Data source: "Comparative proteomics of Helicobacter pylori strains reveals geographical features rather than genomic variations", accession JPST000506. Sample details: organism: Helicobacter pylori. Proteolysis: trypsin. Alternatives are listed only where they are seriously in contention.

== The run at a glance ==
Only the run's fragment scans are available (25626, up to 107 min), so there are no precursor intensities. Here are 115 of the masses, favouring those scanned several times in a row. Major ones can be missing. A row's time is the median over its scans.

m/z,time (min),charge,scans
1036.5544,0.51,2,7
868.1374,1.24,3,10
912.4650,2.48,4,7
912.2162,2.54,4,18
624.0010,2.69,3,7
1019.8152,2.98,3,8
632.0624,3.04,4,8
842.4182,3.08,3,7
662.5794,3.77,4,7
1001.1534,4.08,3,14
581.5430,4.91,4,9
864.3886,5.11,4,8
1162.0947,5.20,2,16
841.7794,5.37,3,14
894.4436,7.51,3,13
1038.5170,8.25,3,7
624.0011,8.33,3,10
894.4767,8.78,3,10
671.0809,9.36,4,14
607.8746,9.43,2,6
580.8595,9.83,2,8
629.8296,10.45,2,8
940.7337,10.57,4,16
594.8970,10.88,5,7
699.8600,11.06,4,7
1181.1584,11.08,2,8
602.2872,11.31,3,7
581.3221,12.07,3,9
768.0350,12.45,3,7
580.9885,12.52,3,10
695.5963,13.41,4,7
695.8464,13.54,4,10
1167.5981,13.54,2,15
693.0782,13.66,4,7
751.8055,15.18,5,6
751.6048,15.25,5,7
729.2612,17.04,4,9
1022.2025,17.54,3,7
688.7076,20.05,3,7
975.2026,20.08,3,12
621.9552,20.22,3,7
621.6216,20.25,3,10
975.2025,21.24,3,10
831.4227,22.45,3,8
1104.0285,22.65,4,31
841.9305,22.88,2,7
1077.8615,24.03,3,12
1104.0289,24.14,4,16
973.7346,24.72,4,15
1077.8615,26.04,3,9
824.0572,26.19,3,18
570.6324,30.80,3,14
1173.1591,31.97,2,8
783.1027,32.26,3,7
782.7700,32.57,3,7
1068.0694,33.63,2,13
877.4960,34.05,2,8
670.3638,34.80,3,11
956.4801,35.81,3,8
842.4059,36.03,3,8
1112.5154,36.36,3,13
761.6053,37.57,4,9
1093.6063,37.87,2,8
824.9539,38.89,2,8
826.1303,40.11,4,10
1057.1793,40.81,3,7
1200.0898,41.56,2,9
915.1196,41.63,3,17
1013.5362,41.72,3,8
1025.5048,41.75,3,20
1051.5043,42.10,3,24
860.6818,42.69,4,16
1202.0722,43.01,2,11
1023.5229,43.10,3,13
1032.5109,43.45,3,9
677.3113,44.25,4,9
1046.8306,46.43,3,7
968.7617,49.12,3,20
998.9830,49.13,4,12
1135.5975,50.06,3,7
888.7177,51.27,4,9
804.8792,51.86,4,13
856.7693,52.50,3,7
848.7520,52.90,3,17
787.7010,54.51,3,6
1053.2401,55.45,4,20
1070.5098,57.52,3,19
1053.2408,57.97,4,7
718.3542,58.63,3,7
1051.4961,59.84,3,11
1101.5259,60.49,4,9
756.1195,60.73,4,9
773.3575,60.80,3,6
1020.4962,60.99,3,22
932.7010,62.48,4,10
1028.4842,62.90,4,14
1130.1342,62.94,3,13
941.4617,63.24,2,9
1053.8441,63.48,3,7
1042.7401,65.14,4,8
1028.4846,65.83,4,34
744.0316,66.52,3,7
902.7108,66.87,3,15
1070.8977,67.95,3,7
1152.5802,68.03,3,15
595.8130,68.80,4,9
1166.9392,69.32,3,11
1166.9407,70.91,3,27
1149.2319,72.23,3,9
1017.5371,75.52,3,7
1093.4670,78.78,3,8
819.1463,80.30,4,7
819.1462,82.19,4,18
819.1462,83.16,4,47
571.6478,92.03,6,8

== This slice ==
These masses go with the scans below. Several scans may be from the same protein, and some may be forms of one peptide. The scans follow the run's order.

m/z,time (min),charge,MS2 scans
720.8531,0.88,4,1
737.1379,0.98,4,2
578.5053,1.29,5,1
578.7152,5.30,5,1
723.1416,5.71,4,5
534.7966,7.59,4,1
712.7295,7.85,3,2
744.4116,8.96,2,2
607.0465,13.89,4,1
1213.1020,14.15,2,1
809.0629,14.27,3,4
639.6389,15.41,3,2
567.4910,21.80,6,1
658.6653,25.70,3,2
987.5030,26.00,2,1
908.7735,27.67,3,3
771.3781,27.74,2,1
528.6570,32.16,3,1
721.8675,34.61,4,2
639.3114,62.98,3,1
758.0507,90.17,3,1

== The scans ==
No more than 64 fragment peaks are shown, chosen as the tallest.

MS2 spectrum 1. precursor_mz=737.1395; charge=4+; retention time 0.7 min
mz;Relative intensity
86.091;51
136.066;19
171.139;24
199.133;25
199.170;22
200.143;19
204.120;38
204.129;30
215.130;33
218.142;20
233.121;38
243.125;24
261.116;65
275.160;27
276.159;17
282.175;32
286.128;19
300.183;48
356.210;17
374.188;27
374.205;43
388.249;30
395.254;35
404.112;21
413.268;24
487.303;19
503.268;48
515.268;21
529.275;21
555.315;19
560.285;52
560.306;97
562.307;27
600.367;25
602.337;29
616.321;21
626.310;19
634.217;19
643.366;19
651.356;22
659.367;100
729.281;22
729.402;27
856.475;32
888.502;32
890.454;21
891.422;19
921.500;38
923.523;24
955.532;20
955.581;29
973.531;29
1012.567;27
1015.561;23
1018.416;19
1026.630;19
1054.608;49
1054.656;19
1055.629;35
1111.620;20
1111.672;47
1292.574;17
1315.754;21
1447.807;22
Fragment matches:
mz,ion
204.13,y1 +K[Carbamidomethyl]
388.25,y3 +IA
560.31,y5 +GD
659.37,y6 +V
1292.57,y11
413.27,b4
955.53,b9
1054.61,b10 +V
282.18,b3-18
Match: VVTLIGKDEVPYLILETDC[Carbamidomethyl]QVGDIAK[Carbamidomethyl]
Assignment confidence: very weak
Lower-ranked matches: n/a

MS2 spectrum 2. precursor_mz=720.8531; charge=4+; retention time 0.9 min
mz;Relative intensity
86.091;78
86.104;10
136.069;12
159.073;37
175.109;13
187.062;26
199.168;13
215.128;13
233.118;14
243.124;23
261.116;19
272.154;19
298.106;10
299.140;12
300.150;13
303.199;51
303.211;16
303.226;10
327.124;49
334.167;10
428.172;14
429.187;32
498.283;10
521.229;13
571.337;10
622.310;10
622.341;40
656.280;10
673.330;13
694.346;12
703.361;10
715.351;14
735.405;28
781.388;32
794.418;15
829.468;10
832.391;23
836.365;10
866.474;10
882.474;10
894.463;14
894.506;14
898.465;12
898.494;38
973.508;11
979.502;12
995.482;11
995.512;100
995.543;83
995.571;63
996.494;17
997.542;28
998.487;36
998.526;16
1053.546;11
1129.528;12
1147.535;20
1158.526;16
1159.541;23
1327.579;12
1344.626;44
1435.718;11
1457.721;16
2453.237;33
Fragment matches:
mz,ion
303.21,y2 +KR
622.34,y5 +GFD
735.41,y6 +L
898.47,y7 +Y
995.54,y8 +P
1053.55,y18^2+
300.15,b3 +DAI
429.19,b4 +E
673.33,b11^2+
1158.53,b20^2+
1344.63,b23-18^2+
159.07,a2
272.15,a3
Match: DAIEWC[Carbamidomethyl]GFRPLTPNDIPYLGFDKR
Assignment confidence: strong
Lower-ranked matches: n/a

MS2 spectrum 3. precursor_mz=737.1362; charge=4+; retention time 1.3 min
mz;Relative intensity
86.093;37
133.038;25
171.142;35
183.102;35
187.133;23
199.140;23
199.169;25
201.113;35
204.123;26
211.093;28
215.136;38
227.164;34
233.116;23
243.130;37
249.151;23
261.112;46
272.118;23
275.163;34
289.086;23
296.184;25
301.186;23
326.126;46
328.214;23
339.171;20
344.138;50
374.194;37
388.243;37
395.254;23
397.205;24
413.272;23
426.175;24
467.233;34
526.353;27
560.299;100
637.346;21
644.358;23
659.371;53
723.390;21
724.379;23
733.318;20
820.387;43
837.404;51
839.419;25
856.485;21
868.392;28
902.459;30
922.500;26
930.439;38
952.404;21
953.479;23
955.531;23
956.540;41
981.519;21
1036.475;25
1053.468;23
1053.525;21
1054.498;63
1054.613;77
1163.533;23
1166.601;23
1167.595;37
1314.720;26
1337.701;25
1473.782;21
Fragment matches:
mz,ion
560.30,y5
659.37,y6 +V
1163.53,y10
199.14,b2 +VV
413.27,b4 +TL
526.35,b5 +I
955.53,b9
1054.61,b10 +V
1314.72,b12 +PY
930.44,y8-17
395.25,b4-18
86.09,imm. L/I
Match: VVTLIGKDEVPYLILETDC[Carbamidomethyl]QVGDIAK[Carbamidomethyl]
Assignment confidence: very weak
Lower-ranked matches: VVTLIGKDEVPYLILETDC[Carbamidomethyl]QVGD[Carbamidomethyl]IAK - very weak

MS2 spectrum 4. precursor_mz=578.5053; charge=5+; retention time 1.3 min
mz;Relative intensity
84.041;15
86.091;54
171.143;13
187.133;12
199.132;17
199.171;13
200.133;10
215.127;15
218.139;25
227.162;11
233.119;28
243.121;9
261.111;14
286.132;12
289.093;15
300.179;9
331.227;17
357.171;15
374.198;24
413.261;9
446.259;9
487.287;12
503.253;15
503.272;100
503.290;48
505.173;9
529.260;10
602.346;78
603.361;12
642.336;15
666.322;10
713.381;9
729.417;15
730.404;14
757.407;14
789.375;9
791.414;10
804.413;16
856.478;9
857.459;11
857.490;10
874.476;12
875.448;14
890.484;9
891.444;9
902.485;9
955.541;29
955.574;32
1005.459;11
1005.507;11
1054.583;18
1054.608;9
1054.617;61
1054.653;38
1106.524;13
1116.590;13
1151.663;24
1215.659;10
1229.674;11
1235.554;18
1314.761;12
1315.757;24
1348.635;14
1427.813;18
Fragment matches:
mz,ion
446.26,y4
503.29,y5 +G
602.35,y6 +V
730.40,y7 +Q
1005.46,y9 +DC[Carbamidomethyl]
1106.52,y10 +T
1235.55,y11 +E
1348.64,y12 +L
955.54,b9
1054.62,b10 +V
1151.66,b11 +P
1427.81,b13 +YL
713.38,y7-17
666.32,y12-17^2+
487.29,internal-PYLI
505.17,internal-TDC[Carbamidomethyl]Q
729.42,internal-PYLILE
Match: VVTLIGKDEVPYLILETDC[Carbamidomethyl]QVGDIAK
Assignment confidence: strong
Lower-ranked matches: n/a

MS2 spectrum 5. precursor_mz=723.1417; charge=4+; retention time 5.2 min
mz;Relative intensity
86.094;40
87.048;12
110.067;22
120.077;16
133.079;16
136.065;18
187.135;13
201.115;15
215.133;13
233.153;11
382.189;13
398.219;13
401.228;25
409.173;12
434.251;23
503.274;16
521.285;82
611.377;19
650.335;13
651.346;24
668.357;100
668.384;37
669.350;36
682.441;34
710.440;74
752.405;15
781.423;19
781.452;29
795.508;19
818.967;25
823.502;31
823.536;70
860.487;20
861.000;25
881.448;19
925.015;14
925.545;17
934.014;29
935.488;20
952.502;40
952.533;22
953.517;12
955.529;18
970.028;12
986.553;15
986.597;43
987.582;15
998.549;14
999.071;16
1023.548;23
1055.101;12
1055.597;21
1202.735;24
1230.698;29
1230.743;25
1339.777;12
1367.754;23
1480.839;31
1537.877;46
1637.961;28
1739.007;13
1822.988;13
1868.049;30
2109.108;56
Fragment matches:
mz,ion
434.25,y4
521.29,y5 +S
668.36,y6 +F
781.45,y7 +L
952.50,y9 +GN
1023.55,y10 +A
401.23,b3 +MLR
611.38,b5 +PL
710.44,b6 +V
823.54,b7 +I
986.60,b8 +Y
1230.70,b10 +PF
1367.75,b11 +H
1480.84,b12 +L
1537.88,b13 +G
818.97,b14^2+ +V
934.01,b16^2+ +TE
2109.11,b19 +AGN
503.27,y5-18
650.34,y6-18
651.35,y6-17
935.49,y9-17
860.49,b15-18^2+
861.00,b15-17^2+
925.02,b16-18^2+
682.44,a6
398.22,internal-FHL
86.09,imm. L/I
Match: MLRPLVIYPFHLGVTEAGNLFSSSIK
Assignment confidence: very strong
Lower-ranked matches: n/a

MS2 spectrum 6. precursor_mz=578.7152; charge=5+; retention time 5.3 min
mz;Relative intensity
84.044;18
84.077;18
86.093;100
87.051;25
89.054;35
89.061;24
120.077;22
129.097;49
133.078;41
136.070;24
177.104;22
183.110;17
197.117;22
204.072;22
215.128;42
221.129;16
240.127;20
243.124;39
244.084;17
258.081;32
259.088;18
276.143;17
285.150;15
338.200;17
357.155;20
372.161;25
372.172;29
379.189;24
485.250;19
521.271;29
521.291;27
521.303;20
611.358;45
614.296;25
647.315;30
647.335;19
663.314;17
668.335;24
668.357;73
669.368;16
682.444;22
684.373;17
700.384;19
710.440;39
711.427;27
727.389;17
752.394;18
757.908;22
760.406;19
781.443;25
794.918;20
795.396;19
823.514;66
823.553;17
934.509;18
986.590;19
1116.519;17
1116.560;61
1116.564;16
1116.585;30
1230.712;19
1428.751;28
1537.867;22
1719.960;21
Same neutral mass as scan 5, at another charge and at about the same time. The peaks in common include that scan's b6, b8, b10, b13, y5, y6 and y7.
Fragment matches:
mz,ion
521.29,y5
668.36,y6 +F
781.44,y7 +L
727.39,y20^3+
760.41,y21^3+ +V
611.36,b5
710.44,b6 +V
823.51,b7 +I
986.59,b8 +Y
1230.71,b10 +PF
684.37,b11^2+ +H
1537.87,b13 +LG
934.51,y9-18
668.34,y13-17^2+
1719.96,b15-18
682.44,a6
521.27,internal-IYPF
84.04,imm. E-18
86.09,imm. L/I
Match: MLRPLVIYPFHLGVTEAGNLFSSSIK
Assignment confidence: strong
Lower-ranked matches: n/a

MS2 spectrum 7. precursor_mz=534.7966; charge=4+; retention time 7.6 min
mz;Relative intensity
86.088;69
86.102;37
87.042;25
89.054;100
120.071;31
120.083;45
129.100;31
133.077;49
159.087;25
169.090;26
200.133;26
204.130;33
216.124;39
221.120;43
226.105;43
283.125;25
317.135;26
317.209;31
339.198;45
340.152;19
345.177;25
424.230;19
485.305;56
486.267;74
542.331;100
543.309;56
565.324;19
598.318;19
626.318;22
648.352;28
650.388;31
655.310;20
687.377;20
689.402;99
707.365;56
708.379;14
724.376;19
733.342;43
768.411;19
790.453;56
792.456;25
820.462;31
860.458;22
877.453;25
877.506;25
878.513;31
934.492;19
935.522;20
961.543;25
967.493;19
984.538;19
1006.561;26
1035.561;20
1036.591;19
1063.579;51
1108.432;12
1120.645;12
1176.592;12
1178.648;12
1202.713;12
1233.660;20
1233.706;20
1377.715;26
Fragment matches:
mz,ion
485.31,y5
542.33,y6 +G
689.40,y7 +F
790.45,y8 +T
820.46,b8
877.51,b9 +G
1063.58,b10 +W
1233.66,b12 +LG
860.46,b9-17
120.08,imm. F
Match: NLIHATGLGWLGITFGPAIGK
Assignment confidence: strong
Lower-ranked matches: n/a

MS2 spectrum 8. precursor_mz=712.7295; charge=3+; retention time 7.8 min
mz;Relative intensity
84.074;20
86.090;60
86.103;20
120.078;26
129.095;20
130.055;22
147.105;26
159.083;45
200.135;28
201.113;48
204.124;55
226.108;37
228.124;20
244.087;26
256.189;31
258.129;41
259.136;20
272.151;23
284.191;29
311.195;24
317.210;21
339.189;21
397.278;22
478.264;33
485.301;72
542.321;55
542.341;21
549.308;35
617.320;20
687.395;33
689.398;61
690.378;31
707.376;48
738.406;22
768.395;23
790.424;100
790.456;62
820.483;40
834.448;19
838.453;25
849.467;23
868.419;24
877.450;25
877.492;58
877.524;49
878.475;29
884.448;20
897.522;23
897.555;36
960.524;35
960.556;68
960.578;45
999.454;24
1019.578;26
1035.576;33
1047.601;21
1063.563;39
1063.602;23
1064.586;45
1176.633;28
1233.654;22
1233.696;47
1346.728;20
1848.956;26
The same neutral mass as scan 7, in a different charge state and at about the same time. Shared peaks include that scan's b9, b10, b12, y5, y6, y7 and y8.
Fragment matches:
mz,ion
317.21,y3 +IGK
485.30,y5 +PA
542.32,y6 +G
689.40,y7 +F
790.46,y8 +T
960.56,y10 +GI
549.31,b5
707.38,b7 +TG
820.48,b8 +L
877.49,b9 +G
1063.56,b10 +W
1176.63,b11 +L
1233.65,b12 +G
1346.73,b13 +I
200.14,a2
120.08,imm. F
Match: NLIHATGLGWLGITFGPAIGK
Assignment confidence: very strong
Lower-ranked matches: n/a

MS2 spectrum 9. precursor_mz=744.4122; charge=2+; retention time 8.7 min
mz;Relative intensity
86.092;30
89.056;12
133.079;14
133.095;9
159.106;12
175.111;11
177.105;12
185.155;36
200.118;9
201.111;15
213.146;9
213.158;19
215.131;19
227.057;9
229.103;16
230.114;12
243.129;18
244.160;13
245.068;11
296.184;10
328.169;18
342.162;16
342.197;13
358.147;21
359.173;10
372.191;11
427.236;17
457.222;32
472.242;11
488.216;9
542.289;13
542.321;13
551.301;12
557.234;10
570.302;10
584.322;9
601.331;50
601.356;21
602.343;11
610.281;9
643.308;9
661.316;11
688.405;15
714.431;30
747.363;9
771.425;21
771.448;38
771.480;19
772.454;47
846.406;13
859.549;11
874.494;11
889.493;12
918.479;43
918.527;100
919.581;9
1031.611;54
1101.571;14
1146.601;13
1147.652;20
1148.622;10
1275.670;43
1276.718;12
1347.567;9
Fragment matches:
mz,ion
601.36,y5
714.43,y6 +L
771.45,y7 +G
918.53,y8 +F
1031.61,y9 +I
1275.67,y11 +ED
213.16,b2 +VL
342.20,b3 +E
457.22,b4 +D
570.30,b5 +I
584.32,y5-17
328.17,internal-PMV
427.24,internal-PMVV
Match: VLEDIFGLPMVVR
Assignment confidence: very strong
Lower-ranked matches: n/a

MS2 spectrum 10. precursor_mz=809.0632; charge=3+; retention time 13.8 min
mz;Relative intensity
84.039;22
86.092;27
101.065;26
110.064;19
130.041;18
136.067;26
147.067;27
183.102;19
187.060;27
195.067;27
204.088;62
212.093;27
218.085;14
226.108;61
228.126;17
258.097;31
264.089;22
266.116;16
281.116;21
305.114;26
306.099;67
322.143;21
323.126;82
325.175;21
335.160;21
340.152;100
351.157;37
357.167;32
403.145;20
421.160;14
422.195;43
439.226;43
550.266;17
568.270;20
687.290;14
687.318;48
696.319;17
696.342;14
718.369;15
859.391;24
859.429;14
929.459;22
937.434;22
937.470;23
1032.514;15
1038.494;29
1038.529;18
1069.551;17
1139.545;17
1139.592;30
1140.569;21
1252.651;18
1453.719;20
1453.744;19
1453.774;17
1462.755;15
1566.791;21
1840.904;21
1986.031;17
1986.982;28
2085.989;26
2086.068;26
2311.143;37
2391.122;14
Fragment matches:
mz,ion
422.20,y4
550.27,y5 +Q
687.32,y6 +H
937.47,y8 +HL
1038.53,y9 +T
1139.55,y10 +T
1252.65,y11 +L
1453.72,y13 +NS
1566.79,y14 +L
929.46,y16^2+ +QY
1986.98,y17 +E
2086.07,y18 +V
2311.14,y20 +PQ
439.23,b4
568.27,b5 +E
696.34,b6 +Q
859.39,b7 +Y
718.37,y13-18^2+
1840.90,y16-17
Match: NPQVEQYLNSLTTHLHQAFGQ
Assignment confidence: very strong
Lower-ranked matches: n/a

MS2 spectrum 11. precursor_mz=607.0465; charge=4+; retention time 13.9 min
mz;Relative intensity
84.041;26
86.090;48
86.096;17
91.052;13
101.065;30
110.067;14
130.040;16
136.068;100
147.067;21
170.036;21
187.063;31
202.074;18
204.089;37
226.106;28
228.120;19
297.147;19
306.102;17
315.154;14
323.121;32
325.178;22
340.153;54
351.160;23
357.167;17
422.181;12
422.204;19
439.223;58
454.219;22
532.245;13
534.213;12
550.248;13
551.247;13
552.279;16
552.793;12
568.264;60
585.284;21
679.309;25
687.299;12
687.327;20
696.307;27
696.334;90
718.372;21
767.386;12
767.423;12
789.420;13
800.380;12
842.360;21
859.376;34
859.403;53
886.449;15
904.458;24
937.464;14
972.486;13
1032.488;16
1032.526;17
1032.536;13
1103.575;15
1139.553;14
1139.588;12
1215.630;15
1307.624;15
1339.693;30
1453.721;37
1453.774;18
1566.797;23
Same neutral mass as scan 10, at another charge and at about the same time. Shared peaks include scan 10's b6, b7, y4, y6, y8, y10, y13 and y14.
Fragment matches:
mz,ion
351.16,y3 +FGQ
422.20,y4 +A
687.33,y6 +HQ
937.46,y8 +HL
1139.55,y10 +TT
1339.69,y12 +SL
1453.72,y13 +N
1566.80,y14 +L
439.22,b4
568.26,b5 +E
696.33,b6 +Q
859.40,b7 +Y
972.49,b8 +L
551.25,b5-17
679.31,b6-17
842.36,b7-17
86.10,imm. L/I
Match: NPQVEQYLNSLTTHLHQAFGQ
Assignment confidence: very strong
Lower-ranked matches: n/a

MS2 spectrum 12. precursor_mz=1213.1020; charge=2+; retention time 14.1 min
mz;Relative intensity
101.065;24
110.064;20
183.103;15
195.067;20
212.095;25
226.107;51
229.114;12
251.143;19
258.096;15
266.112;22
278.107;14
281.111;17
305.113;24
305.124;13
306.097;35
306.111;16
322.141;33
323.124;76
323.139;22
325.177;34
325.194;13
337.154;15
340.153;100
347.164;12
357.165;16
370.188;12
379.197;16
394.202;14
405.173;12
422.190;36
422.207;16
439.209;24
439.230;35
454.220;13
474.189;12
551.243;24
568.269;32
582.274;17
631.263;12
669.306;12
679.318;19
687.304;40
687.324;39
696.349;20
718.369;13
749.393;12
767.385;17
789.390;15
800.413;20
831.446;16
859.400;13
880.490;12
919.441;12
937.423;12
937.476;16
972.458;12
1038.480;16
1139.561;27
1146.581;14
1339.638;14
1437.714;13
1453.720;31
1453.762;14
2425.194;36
The same neutral mass as scan 10, at another charge and at about the same time. Shared peaks include scan 10's b4, b5, b7, y4, y6, y8, y10 and y13.
Fragment matches:
mz,ion
422.21,y4
687.32,y6 +HQ
800.41,y7 +L
937.48,y8 +H
1139.56,y10 +TT
1453.72,y13 +NSL
439.23,b4
568.27,b5 +E
859.40,b7 +QY
405.17,y4-17
718.37,y13-18^2+
323.14,b3-17
551.24,b5-17
679.32,b6-17
2425.19,precursor
Match: NPQVEQYLNSLTTHLHQAFGQ
Assignment confidence: strong
Lower-ranked matches: n/a

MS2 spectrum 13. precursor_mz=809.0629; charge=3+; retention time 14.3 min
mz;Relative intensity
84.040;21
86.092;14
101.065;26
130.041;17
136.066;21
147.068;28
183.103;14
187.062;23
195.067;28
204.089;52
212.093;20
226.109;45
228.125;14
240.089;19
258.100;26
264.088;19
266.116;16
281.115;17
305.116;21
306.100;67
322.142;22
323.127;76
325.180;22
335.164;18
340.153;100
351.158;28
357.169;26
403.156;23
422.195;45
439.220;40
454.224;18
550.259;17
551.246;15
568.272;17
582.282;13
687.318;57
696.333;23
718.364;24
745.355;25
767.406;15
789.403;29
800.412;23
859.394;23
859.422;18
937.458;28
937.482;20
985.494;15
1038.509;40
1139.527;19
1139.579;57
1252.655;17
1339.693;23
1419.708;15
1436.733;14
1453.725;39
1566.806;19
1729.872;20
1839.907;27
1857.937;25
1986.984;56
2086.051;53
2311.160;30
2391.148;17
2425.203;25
The same precursor as scan 10. Shared peaks include that scan's y8, y9, y11, y13, y14, y17, y18 and y20.
Fragment matches:
mz,ion
550.26,y5
687.32,y6 +H
800.41,y7 +L
937.46,y8 +H
1038.51,y9 +T
1139.58,y10 +T
1252.66,y11 +L
1339.69,y12 +S
1453.73,y13 +N
1566.81,y14 +L
1729.87,y15 +Y
1857.94,y16 +Q
1986.98,y17 +E
2086.05,y18 +V
2311.16,y20 +PQ
568.27,b5
696.33,b6 +Q
859.39,b7 +Y
718.36,y13-18^2+
1839.91,y16-18
551.25,b5-17
2425.20,precursor
745.36,internal-PQVEQY
Match: NPQVEQYLNSLTTHLHQAFGQ
Assignment confidence: very strong
Lower-ranked matches: n/a

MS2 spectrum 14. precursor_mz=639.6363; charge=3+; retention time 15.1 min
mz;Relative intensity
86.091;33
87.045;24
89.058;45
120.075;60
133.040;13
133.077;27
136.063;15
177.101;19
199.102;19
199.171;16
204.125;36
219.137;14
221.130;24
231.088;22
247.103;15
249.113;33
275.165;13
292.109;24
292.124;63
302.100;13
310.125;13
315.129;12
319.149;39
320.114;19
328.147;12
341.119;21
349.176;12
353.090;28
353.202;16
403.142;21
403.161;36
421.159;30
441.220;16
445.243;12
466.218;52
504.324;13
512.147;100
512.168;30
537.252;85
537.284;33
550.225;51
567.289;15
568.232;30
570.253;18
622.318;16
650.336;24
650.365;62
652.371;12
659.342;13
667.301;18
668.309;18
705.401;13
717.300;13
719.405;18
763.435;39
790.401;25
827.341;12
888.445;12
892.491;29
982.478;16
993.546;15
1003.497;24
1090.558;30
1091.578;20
Fragment matches:
mz,ion
441.22,y7^2+
982.48,y8 +T
302.10,b3 +EDG
Match: EDGLLMIYTLEESFEK
Assignment confidence: weak
Lower-ranked matches: DDNPQEPKTEIIENFK - very weak

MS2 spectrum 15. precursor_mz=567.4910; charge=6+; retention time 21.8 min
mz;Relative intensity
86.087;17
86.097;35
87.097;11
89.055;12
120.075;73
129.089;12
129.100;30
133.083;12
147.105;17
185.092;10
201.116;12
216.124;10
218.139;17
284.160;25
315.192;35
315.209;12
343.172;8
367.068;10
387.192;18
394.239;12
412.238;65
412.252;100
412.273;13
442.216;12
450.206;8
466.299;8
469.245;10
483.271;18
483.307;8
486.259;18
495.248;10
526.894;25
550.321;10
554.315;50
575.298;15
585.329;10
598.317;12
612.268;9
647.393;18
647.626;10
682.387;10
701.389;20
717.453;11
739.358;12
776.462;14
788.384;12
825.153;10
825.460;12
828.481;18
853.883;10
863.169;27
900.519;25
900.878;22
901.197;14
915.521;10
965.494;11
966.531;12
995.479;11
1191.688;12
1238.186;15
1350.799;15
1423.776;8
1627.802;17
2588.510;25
Fragment matches: nothing assigned
Match: no confident match

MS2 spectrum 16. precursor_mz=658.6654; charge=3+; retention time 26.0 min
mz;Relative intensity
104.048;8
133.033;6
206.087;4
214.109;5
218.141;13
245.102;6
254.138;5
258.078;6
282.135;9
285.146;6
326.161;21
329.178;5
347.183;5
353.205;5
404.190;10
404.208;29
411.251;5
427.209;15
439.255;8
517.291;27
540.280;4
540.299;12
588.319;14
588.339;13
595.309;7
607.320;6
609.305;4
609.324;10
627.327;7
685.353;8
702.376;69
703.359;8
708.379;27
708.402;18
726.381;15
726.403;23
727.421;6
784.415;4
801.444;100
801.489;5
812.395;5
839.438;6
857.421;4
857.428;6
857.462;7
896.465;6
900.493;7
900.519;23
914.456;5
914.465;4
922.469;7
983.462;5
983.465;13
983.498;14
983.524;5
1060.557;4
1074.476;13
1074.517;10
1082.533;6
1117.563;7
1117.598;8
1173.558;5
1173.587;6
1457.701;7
Fragment matches:
mz,ion
404.21,y4
517.29,y5 +L
588.34,y6 +A
702.38,y7 +N
801.44,y8 +V
900.52,y9 +V
1060.56,y10 +C[Carbamidomethyl]
1117.56,y11 +G
540.30,b5
627.33,b6 +S
726.40,b7 +V
857.43,b8 +M
914.47,b9 +G
1074.48,b10 +C[Carbamidomethyl]
1173.56,b11 +V
1457.70,b14 +VNA
329.18,y3-18
685.35,y7-17
784.42,y8-17
609.32,b6-18
708.40,b7-18
839.44,b8-18
896.47,b9-18
439.26,internal-PLDI
Match: TPLDISVMGC[Carbamidomethyl]VVNALGEAK
Assignment confidence: very strong
Lower-ranked matches: n/a

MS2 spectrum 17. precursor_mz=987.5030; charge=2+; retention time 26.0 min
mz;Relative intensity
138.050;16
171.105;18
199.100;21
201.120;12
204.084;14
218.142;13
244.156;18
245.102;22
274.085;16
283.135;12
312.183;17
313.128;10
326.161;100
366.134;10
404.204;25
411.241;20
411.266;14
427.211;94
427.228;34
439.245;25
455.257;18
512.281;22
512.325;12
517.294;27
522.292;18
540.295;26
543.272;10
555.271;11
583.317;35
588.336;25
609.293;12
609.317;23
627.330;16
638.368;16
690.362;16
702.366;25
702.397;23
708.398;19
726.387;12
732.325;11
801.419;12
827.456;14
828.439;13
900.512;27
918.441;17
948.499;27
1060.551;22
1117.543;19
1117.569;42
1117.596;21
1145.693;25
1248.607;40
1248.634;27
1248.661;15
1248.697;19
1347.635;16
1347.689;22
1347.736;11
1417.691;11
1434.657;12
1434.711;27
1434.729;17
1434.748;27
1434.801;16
Same neutral mass as scan 16, in a different charge state and at about the same time. Recurring here: that scan's b5, b6, y5, y6, y7, y9, y10 and y11.
Fragment matches:
mz,ion
517.29,y5
588.34,y6 +A
702.37,y7 +N
900.51,y9 +VV
1060.55,y10 +C[Carbamidomethyl]
1117.57,y11 +G
1248.61,y12 +M
1347.69,y13 +V
1434.71,y14 +S
427.21,b4
540.30,b5 +I
627.33,b6 +S
201.12,y2-17
1417.69,y14-17
522.29,b5-18
609.32,b6-18
708.40,b7-18
Match: TPLDISVMGC[Carbamidomethyl]VVNALGEAK
Assignment confidence: very strong
Lower-ranked matches: n/a

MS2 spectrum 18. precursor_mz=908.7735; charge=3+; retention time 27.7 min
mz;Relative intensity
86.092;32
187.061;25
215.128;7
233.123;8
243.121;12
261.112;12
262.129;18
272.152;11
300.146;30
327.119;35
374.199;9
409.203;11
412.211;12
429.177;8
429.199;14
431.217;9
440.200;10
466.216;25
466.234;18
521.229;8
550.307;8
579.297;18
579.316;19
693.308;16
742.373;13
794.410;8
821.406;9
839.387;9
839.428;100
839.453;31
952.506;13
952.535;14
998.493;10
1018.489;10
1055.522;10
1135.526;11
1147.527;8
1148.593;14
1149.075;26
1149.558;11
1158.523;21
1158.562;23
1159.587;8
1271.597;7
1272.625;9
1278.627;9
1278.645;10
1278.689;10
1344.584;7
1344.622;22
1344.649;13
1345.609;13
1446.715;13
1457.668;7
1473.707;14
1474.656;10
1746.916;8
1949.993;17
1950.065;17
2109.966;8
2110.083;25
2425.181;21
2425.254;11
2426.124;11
Fragment matches:
mz,ion
409.20,y3 +FDK
466.23,y4 +G
579.32,y5 +L
742.37,y6 +Y
839.43,y7 +P
952.51,y8 +I
1278.65,y11 +PND
1949.99,y17
2110.08,y18 +C[Carbamidomethyl]
1055.52,y18^2+
2425.18,y20 +EW
429.20,b4
1158.56,b20^2+
821.41,y7-18
1149.56,b20-18^2+
521.23,internal-C[Carbamidomethyl]GFR
Match: DAIEWC[Carbamidomethyl]GFRPLTPNDIPYLGFDK
Assignment confidence: very strong
Lower-ranked matches: n/a

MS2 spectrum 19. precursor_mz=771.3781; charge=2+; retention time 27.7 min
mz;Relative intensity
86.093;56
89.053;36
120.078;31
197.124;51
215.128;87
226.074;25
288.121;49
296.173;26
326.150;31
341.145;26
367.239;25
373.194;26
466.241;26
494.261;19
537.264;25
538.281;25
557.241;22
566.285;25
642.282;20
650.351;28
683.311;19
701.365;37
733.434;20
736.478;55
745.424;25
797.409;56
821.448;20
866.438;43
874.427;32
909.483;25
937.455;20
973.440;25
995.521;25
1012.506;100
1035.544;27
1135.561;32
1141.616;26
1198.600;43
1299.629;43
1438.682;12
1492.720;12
Fragment matches:
mz,ion
537.26,y4
650.35,y5 +L
797.41,y6 +F
1012.51,y8 +SQ
1198.60,y9 +W
1299.63,y10 +T
Match: EITWSQFLENFK
Assignment confidence: very strong
Lower-ranked matches: n/a

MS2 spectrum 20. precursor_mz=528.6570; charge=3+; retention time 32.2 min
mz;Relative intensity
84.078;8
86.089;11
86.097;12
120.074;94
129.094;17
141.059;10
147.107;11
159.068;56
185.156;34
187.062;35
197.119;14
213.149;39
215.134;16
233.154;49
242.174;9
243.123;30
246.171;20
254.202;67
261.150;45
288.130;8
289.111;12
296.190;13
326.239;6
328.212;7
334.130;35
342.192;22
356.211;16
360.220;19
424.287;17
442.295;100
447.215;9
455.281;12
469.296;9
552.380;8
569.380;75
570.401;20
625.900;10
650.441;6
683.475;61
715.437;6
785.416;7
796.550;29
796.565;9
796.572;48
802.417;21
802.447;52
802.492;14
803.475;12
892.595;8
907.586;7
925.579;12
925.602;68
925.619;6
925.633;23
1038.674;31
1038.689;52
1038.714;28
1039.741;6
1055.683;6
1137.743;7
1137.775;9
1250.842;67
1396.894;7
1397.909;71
Fragment matches:
mz,ion
442.30,y4
570.40,y5 +K
683.48,y6 +L
796.57,y7 +I
925.60,y8 +E
1038.69,y9 +L
1137.78,y10 +V
569.38,y10^2+
1250.84,y11 +L
1397.91,y12 +F
424.29,y4-18
907.59,y8-18
86.10,imm. L/I
Match: DAFLVLEILKPVVK
Assignment confidence: very strong
Lower-ranked matches: n/a

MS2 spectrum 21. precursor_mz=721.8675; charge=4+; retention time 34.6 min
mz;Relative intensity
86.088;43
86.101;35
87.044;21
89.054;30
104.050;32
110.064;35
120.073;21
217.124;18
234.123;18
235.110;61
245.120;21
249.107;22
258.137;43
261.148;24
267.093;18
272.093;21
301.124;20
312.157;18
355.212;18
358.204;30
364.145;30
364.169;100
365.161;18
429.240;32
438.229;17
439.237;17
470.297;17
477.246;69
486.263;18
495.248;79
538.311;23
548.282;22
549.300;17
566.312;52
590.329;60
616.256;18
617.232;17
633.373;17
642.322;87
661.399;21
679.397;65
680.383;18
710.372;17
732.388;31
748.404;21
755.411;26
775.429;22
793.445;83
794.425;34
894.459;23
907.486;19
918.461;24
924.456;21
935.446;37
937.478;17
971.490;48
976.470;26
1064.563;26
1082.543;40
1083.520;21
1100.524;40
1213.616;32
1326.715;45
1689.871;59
Fragment matches:
mz,ion
438.23,y3 +YQK
495.25,y4 +G
642.32,y5 +F
755.41,y6 +L
971.49,y8 +SE
1100.52,y9 +E
1213.62,y10 +L
1326.72,y11 +L
732.39,y12^2+ +H
1689.87,y14 +PE
937.48,y16^2+ +AI
566.31,b5
679.40,b6 +I
793.45,b7 +N
1082.54,b10 +MSA
748.40,b20^3+
477.25,y8-18^2+
1083.52,y9-17
661.40,b6-18
775.43,b7-18
590.33,internal-PEHLL
104.05,imm. M
Match: HPFIAINMSAIPEHLLESELFGYQK
Assignment confidence: very strong
Lower-ranked matches: n/a

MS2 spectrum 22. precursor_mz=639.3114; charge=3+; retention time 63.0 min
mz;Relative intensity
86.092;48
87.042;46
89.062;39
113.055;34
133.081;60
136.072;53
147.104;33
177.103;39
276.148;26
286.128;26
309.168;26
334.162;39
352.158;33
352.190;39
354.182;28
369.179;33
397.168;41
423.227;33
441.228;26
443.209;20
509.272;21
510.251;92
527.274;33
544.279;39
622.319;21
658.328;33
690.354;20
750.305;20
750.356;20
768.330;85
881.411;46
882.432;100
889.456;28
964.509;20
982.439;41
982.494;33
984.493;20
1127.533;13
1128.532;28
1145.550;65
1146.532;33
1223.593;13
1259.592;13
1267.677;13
Fragment matches:
mz,ion
276.15,y2 +EK
423.23,y3 +F
510.25,y4 +S
768.33,y6 +EE
881.41,y7 +L
1145.55,y9 +YT
527.27,b5
658.33,b6 +M
1127.53,y9-18
1128.53,y9-17
397.17,b4-17
509.27,b5-18
136.07,imm. Y
Match: QDGLLMIYTLEESFEK
Assignment confidence: strong
Lower-ranked matches: n/a

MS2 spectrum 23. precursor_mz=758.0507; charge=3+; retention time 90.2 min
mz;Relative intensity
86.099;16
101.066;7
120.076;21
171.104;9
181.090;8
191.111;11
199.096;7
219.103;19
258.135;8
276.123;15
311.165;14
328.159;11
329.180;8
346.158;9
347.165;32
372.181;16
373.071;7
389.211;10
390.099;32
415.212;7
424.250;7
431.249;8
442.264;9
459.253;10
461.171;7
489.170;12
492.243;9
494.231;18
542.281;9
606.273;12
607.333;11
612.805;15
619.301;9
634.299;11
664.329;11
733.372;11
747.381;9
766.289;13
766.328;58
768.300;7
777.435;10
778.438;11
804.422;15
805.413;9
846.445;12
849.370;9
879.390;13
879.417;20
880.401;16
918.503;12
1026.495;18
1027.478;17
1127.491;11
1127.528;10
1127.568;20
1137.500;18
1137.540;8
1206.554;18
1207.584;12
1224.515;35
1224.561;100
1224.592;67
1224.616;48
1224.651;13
Fragment matches:
mz,ion
492.24,y4
766.33,y6 +C[Carbamidomethyl]N
879.42,y7 +I
1026.50,y8 +F
1127.53,y9 +T
1224.56,y10 +P
612.81,y10^2+
347.17,b3 +AFQ
494.23,b4 +F
607.33,b5 +L
777.44,b7 +GL
1206.55,y10-18
846.45,b8-18
86.10,imm. L/I
Match: AFQFLGLSALPTFIC[Carbamidomethyl]NDVMK
Assignment confidence: strong
Lower-ranked matches: n/a

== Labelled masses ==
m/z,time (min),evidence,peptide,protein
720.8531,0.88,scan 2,DAIEWC[Carbamidomethyl]GFRPLTPNDIPYLGFDKR,Oxidoreductase (A0A1A9HB94)
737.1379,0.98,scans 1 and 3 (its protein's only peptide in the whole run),VVTLIGKDEVPYLILETDC[Carbamidomethyl]QVGDIAK[Carbamidomethyl] (only a guess),"Uncharacterized protein (A0AAE7TRD6), if the peptide is right (rests on one peptide)"
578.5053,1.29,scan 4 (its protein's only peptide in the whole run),VVTLIGKDEVPYLILETDC[Carbamidomethyl]QVGDIAK,Uncharacterized protein (A0AAE7TRD6) (rests on one peptide)
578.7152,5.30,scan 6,MLRPLVIYPFHLGVTEAGNLFSSSIK,ispG
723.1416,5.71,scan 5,MLRPLVIYPFHLGVTEAGNLFSSSIK,ispG
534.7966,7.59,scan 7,NLIHATGLGWLGITFGPAIGK,Oxidoreductase (A0A1A9HB94)
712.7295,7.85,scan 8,NLIHATGLGWLGITFGPAIGK,Oxidoreductase (A0A1A9HB94)
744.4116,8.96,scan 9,VLEDIFGLPMVVR,kdsB
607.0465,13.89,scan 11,NPQVEQYLNSLTTHLHQAFGQ,a variant or close relative of NAD(P)H-dependent oxidoreductase (A0A5M8VN75)
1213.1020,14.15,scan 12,NPQVEQYLNSLTTHLHQAFGQ,a variant or close relative of NAD(P)H-dependent oxidoreductase (A0A5M8VN75)
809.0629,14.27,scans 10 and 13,NPQVEQYLNSLTTHLHQAFGQ,a variant or close relative of NAD(P)H-dependent oxidoreductase (A0A5M8VN75)
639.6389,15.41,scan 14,EDGLLMIYTLEESFEK (uncertain),"Oxidoreductase (A0A1A9HB94) (or a close relative), if the peptide is right"
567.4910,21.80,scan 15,no label,-
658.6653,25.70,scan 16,TPLDISVMGC[Carbamidomethyl]VVNALGEAK,ispG
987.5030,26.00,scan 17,TPLDISVMGC[Carbamidomethyl]VVNALGEAK,ispG
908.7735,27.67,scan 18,DAIEWC[Carbamidomethyl]GFRPLTPNDIPYLGFDK,Oxidoreductase (A0A1A9HB94)
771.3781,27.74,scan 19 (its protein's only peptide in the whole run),EITWSQFLENFK,Outer membrane beta-barrel protein (A0AAE7TRQ2) (rests on one peptide)
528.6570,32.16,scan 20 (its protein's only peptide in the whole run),DAFLVLEILKPVVK,Bifunctional folylpolyglutamate synthase/dihydrofolate synthase (A0A438PY77) (rests on one peptide)
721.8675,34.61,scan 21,HPFIAINMSAIPEHLLESELFGYQK,flgR
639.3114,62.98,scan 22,QDGLLMIYTLEESFEK,Oxidoreductase (A0A1A9HB94)
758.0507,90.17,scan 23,AFQFLGLSALPTFIC[Carbamidomethyl]NDVMK,a variant or close relative of NAD(P)H-dependent oxidoreductase (A0A5M8VN75)

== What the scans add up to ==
- Scans 2, 7, 8, 18 and 22: 4 peptides of Oxidoreductase (AA973_04290, A0A1A9HB94). These scans cover residues 134-149, 338-361 and 364-384 of its 410 residues. Scan 14 may belong here too.
- Scans 5, 6, 16 and 17: 2 peptides of 4-hydroxy-3-methylbut-2-en-1-yl diphosphate synthase (flavodoxin) (ispG, O25342). These scans cover residues 188-213 and 290-308 of its 359 residues.
- Scans 10, 11, 12, 13 and 23: 2 peptides of NAD(P)H-dependent oxidoreductase (F7218_07480, A0A5M8VN75) or of its close relatives.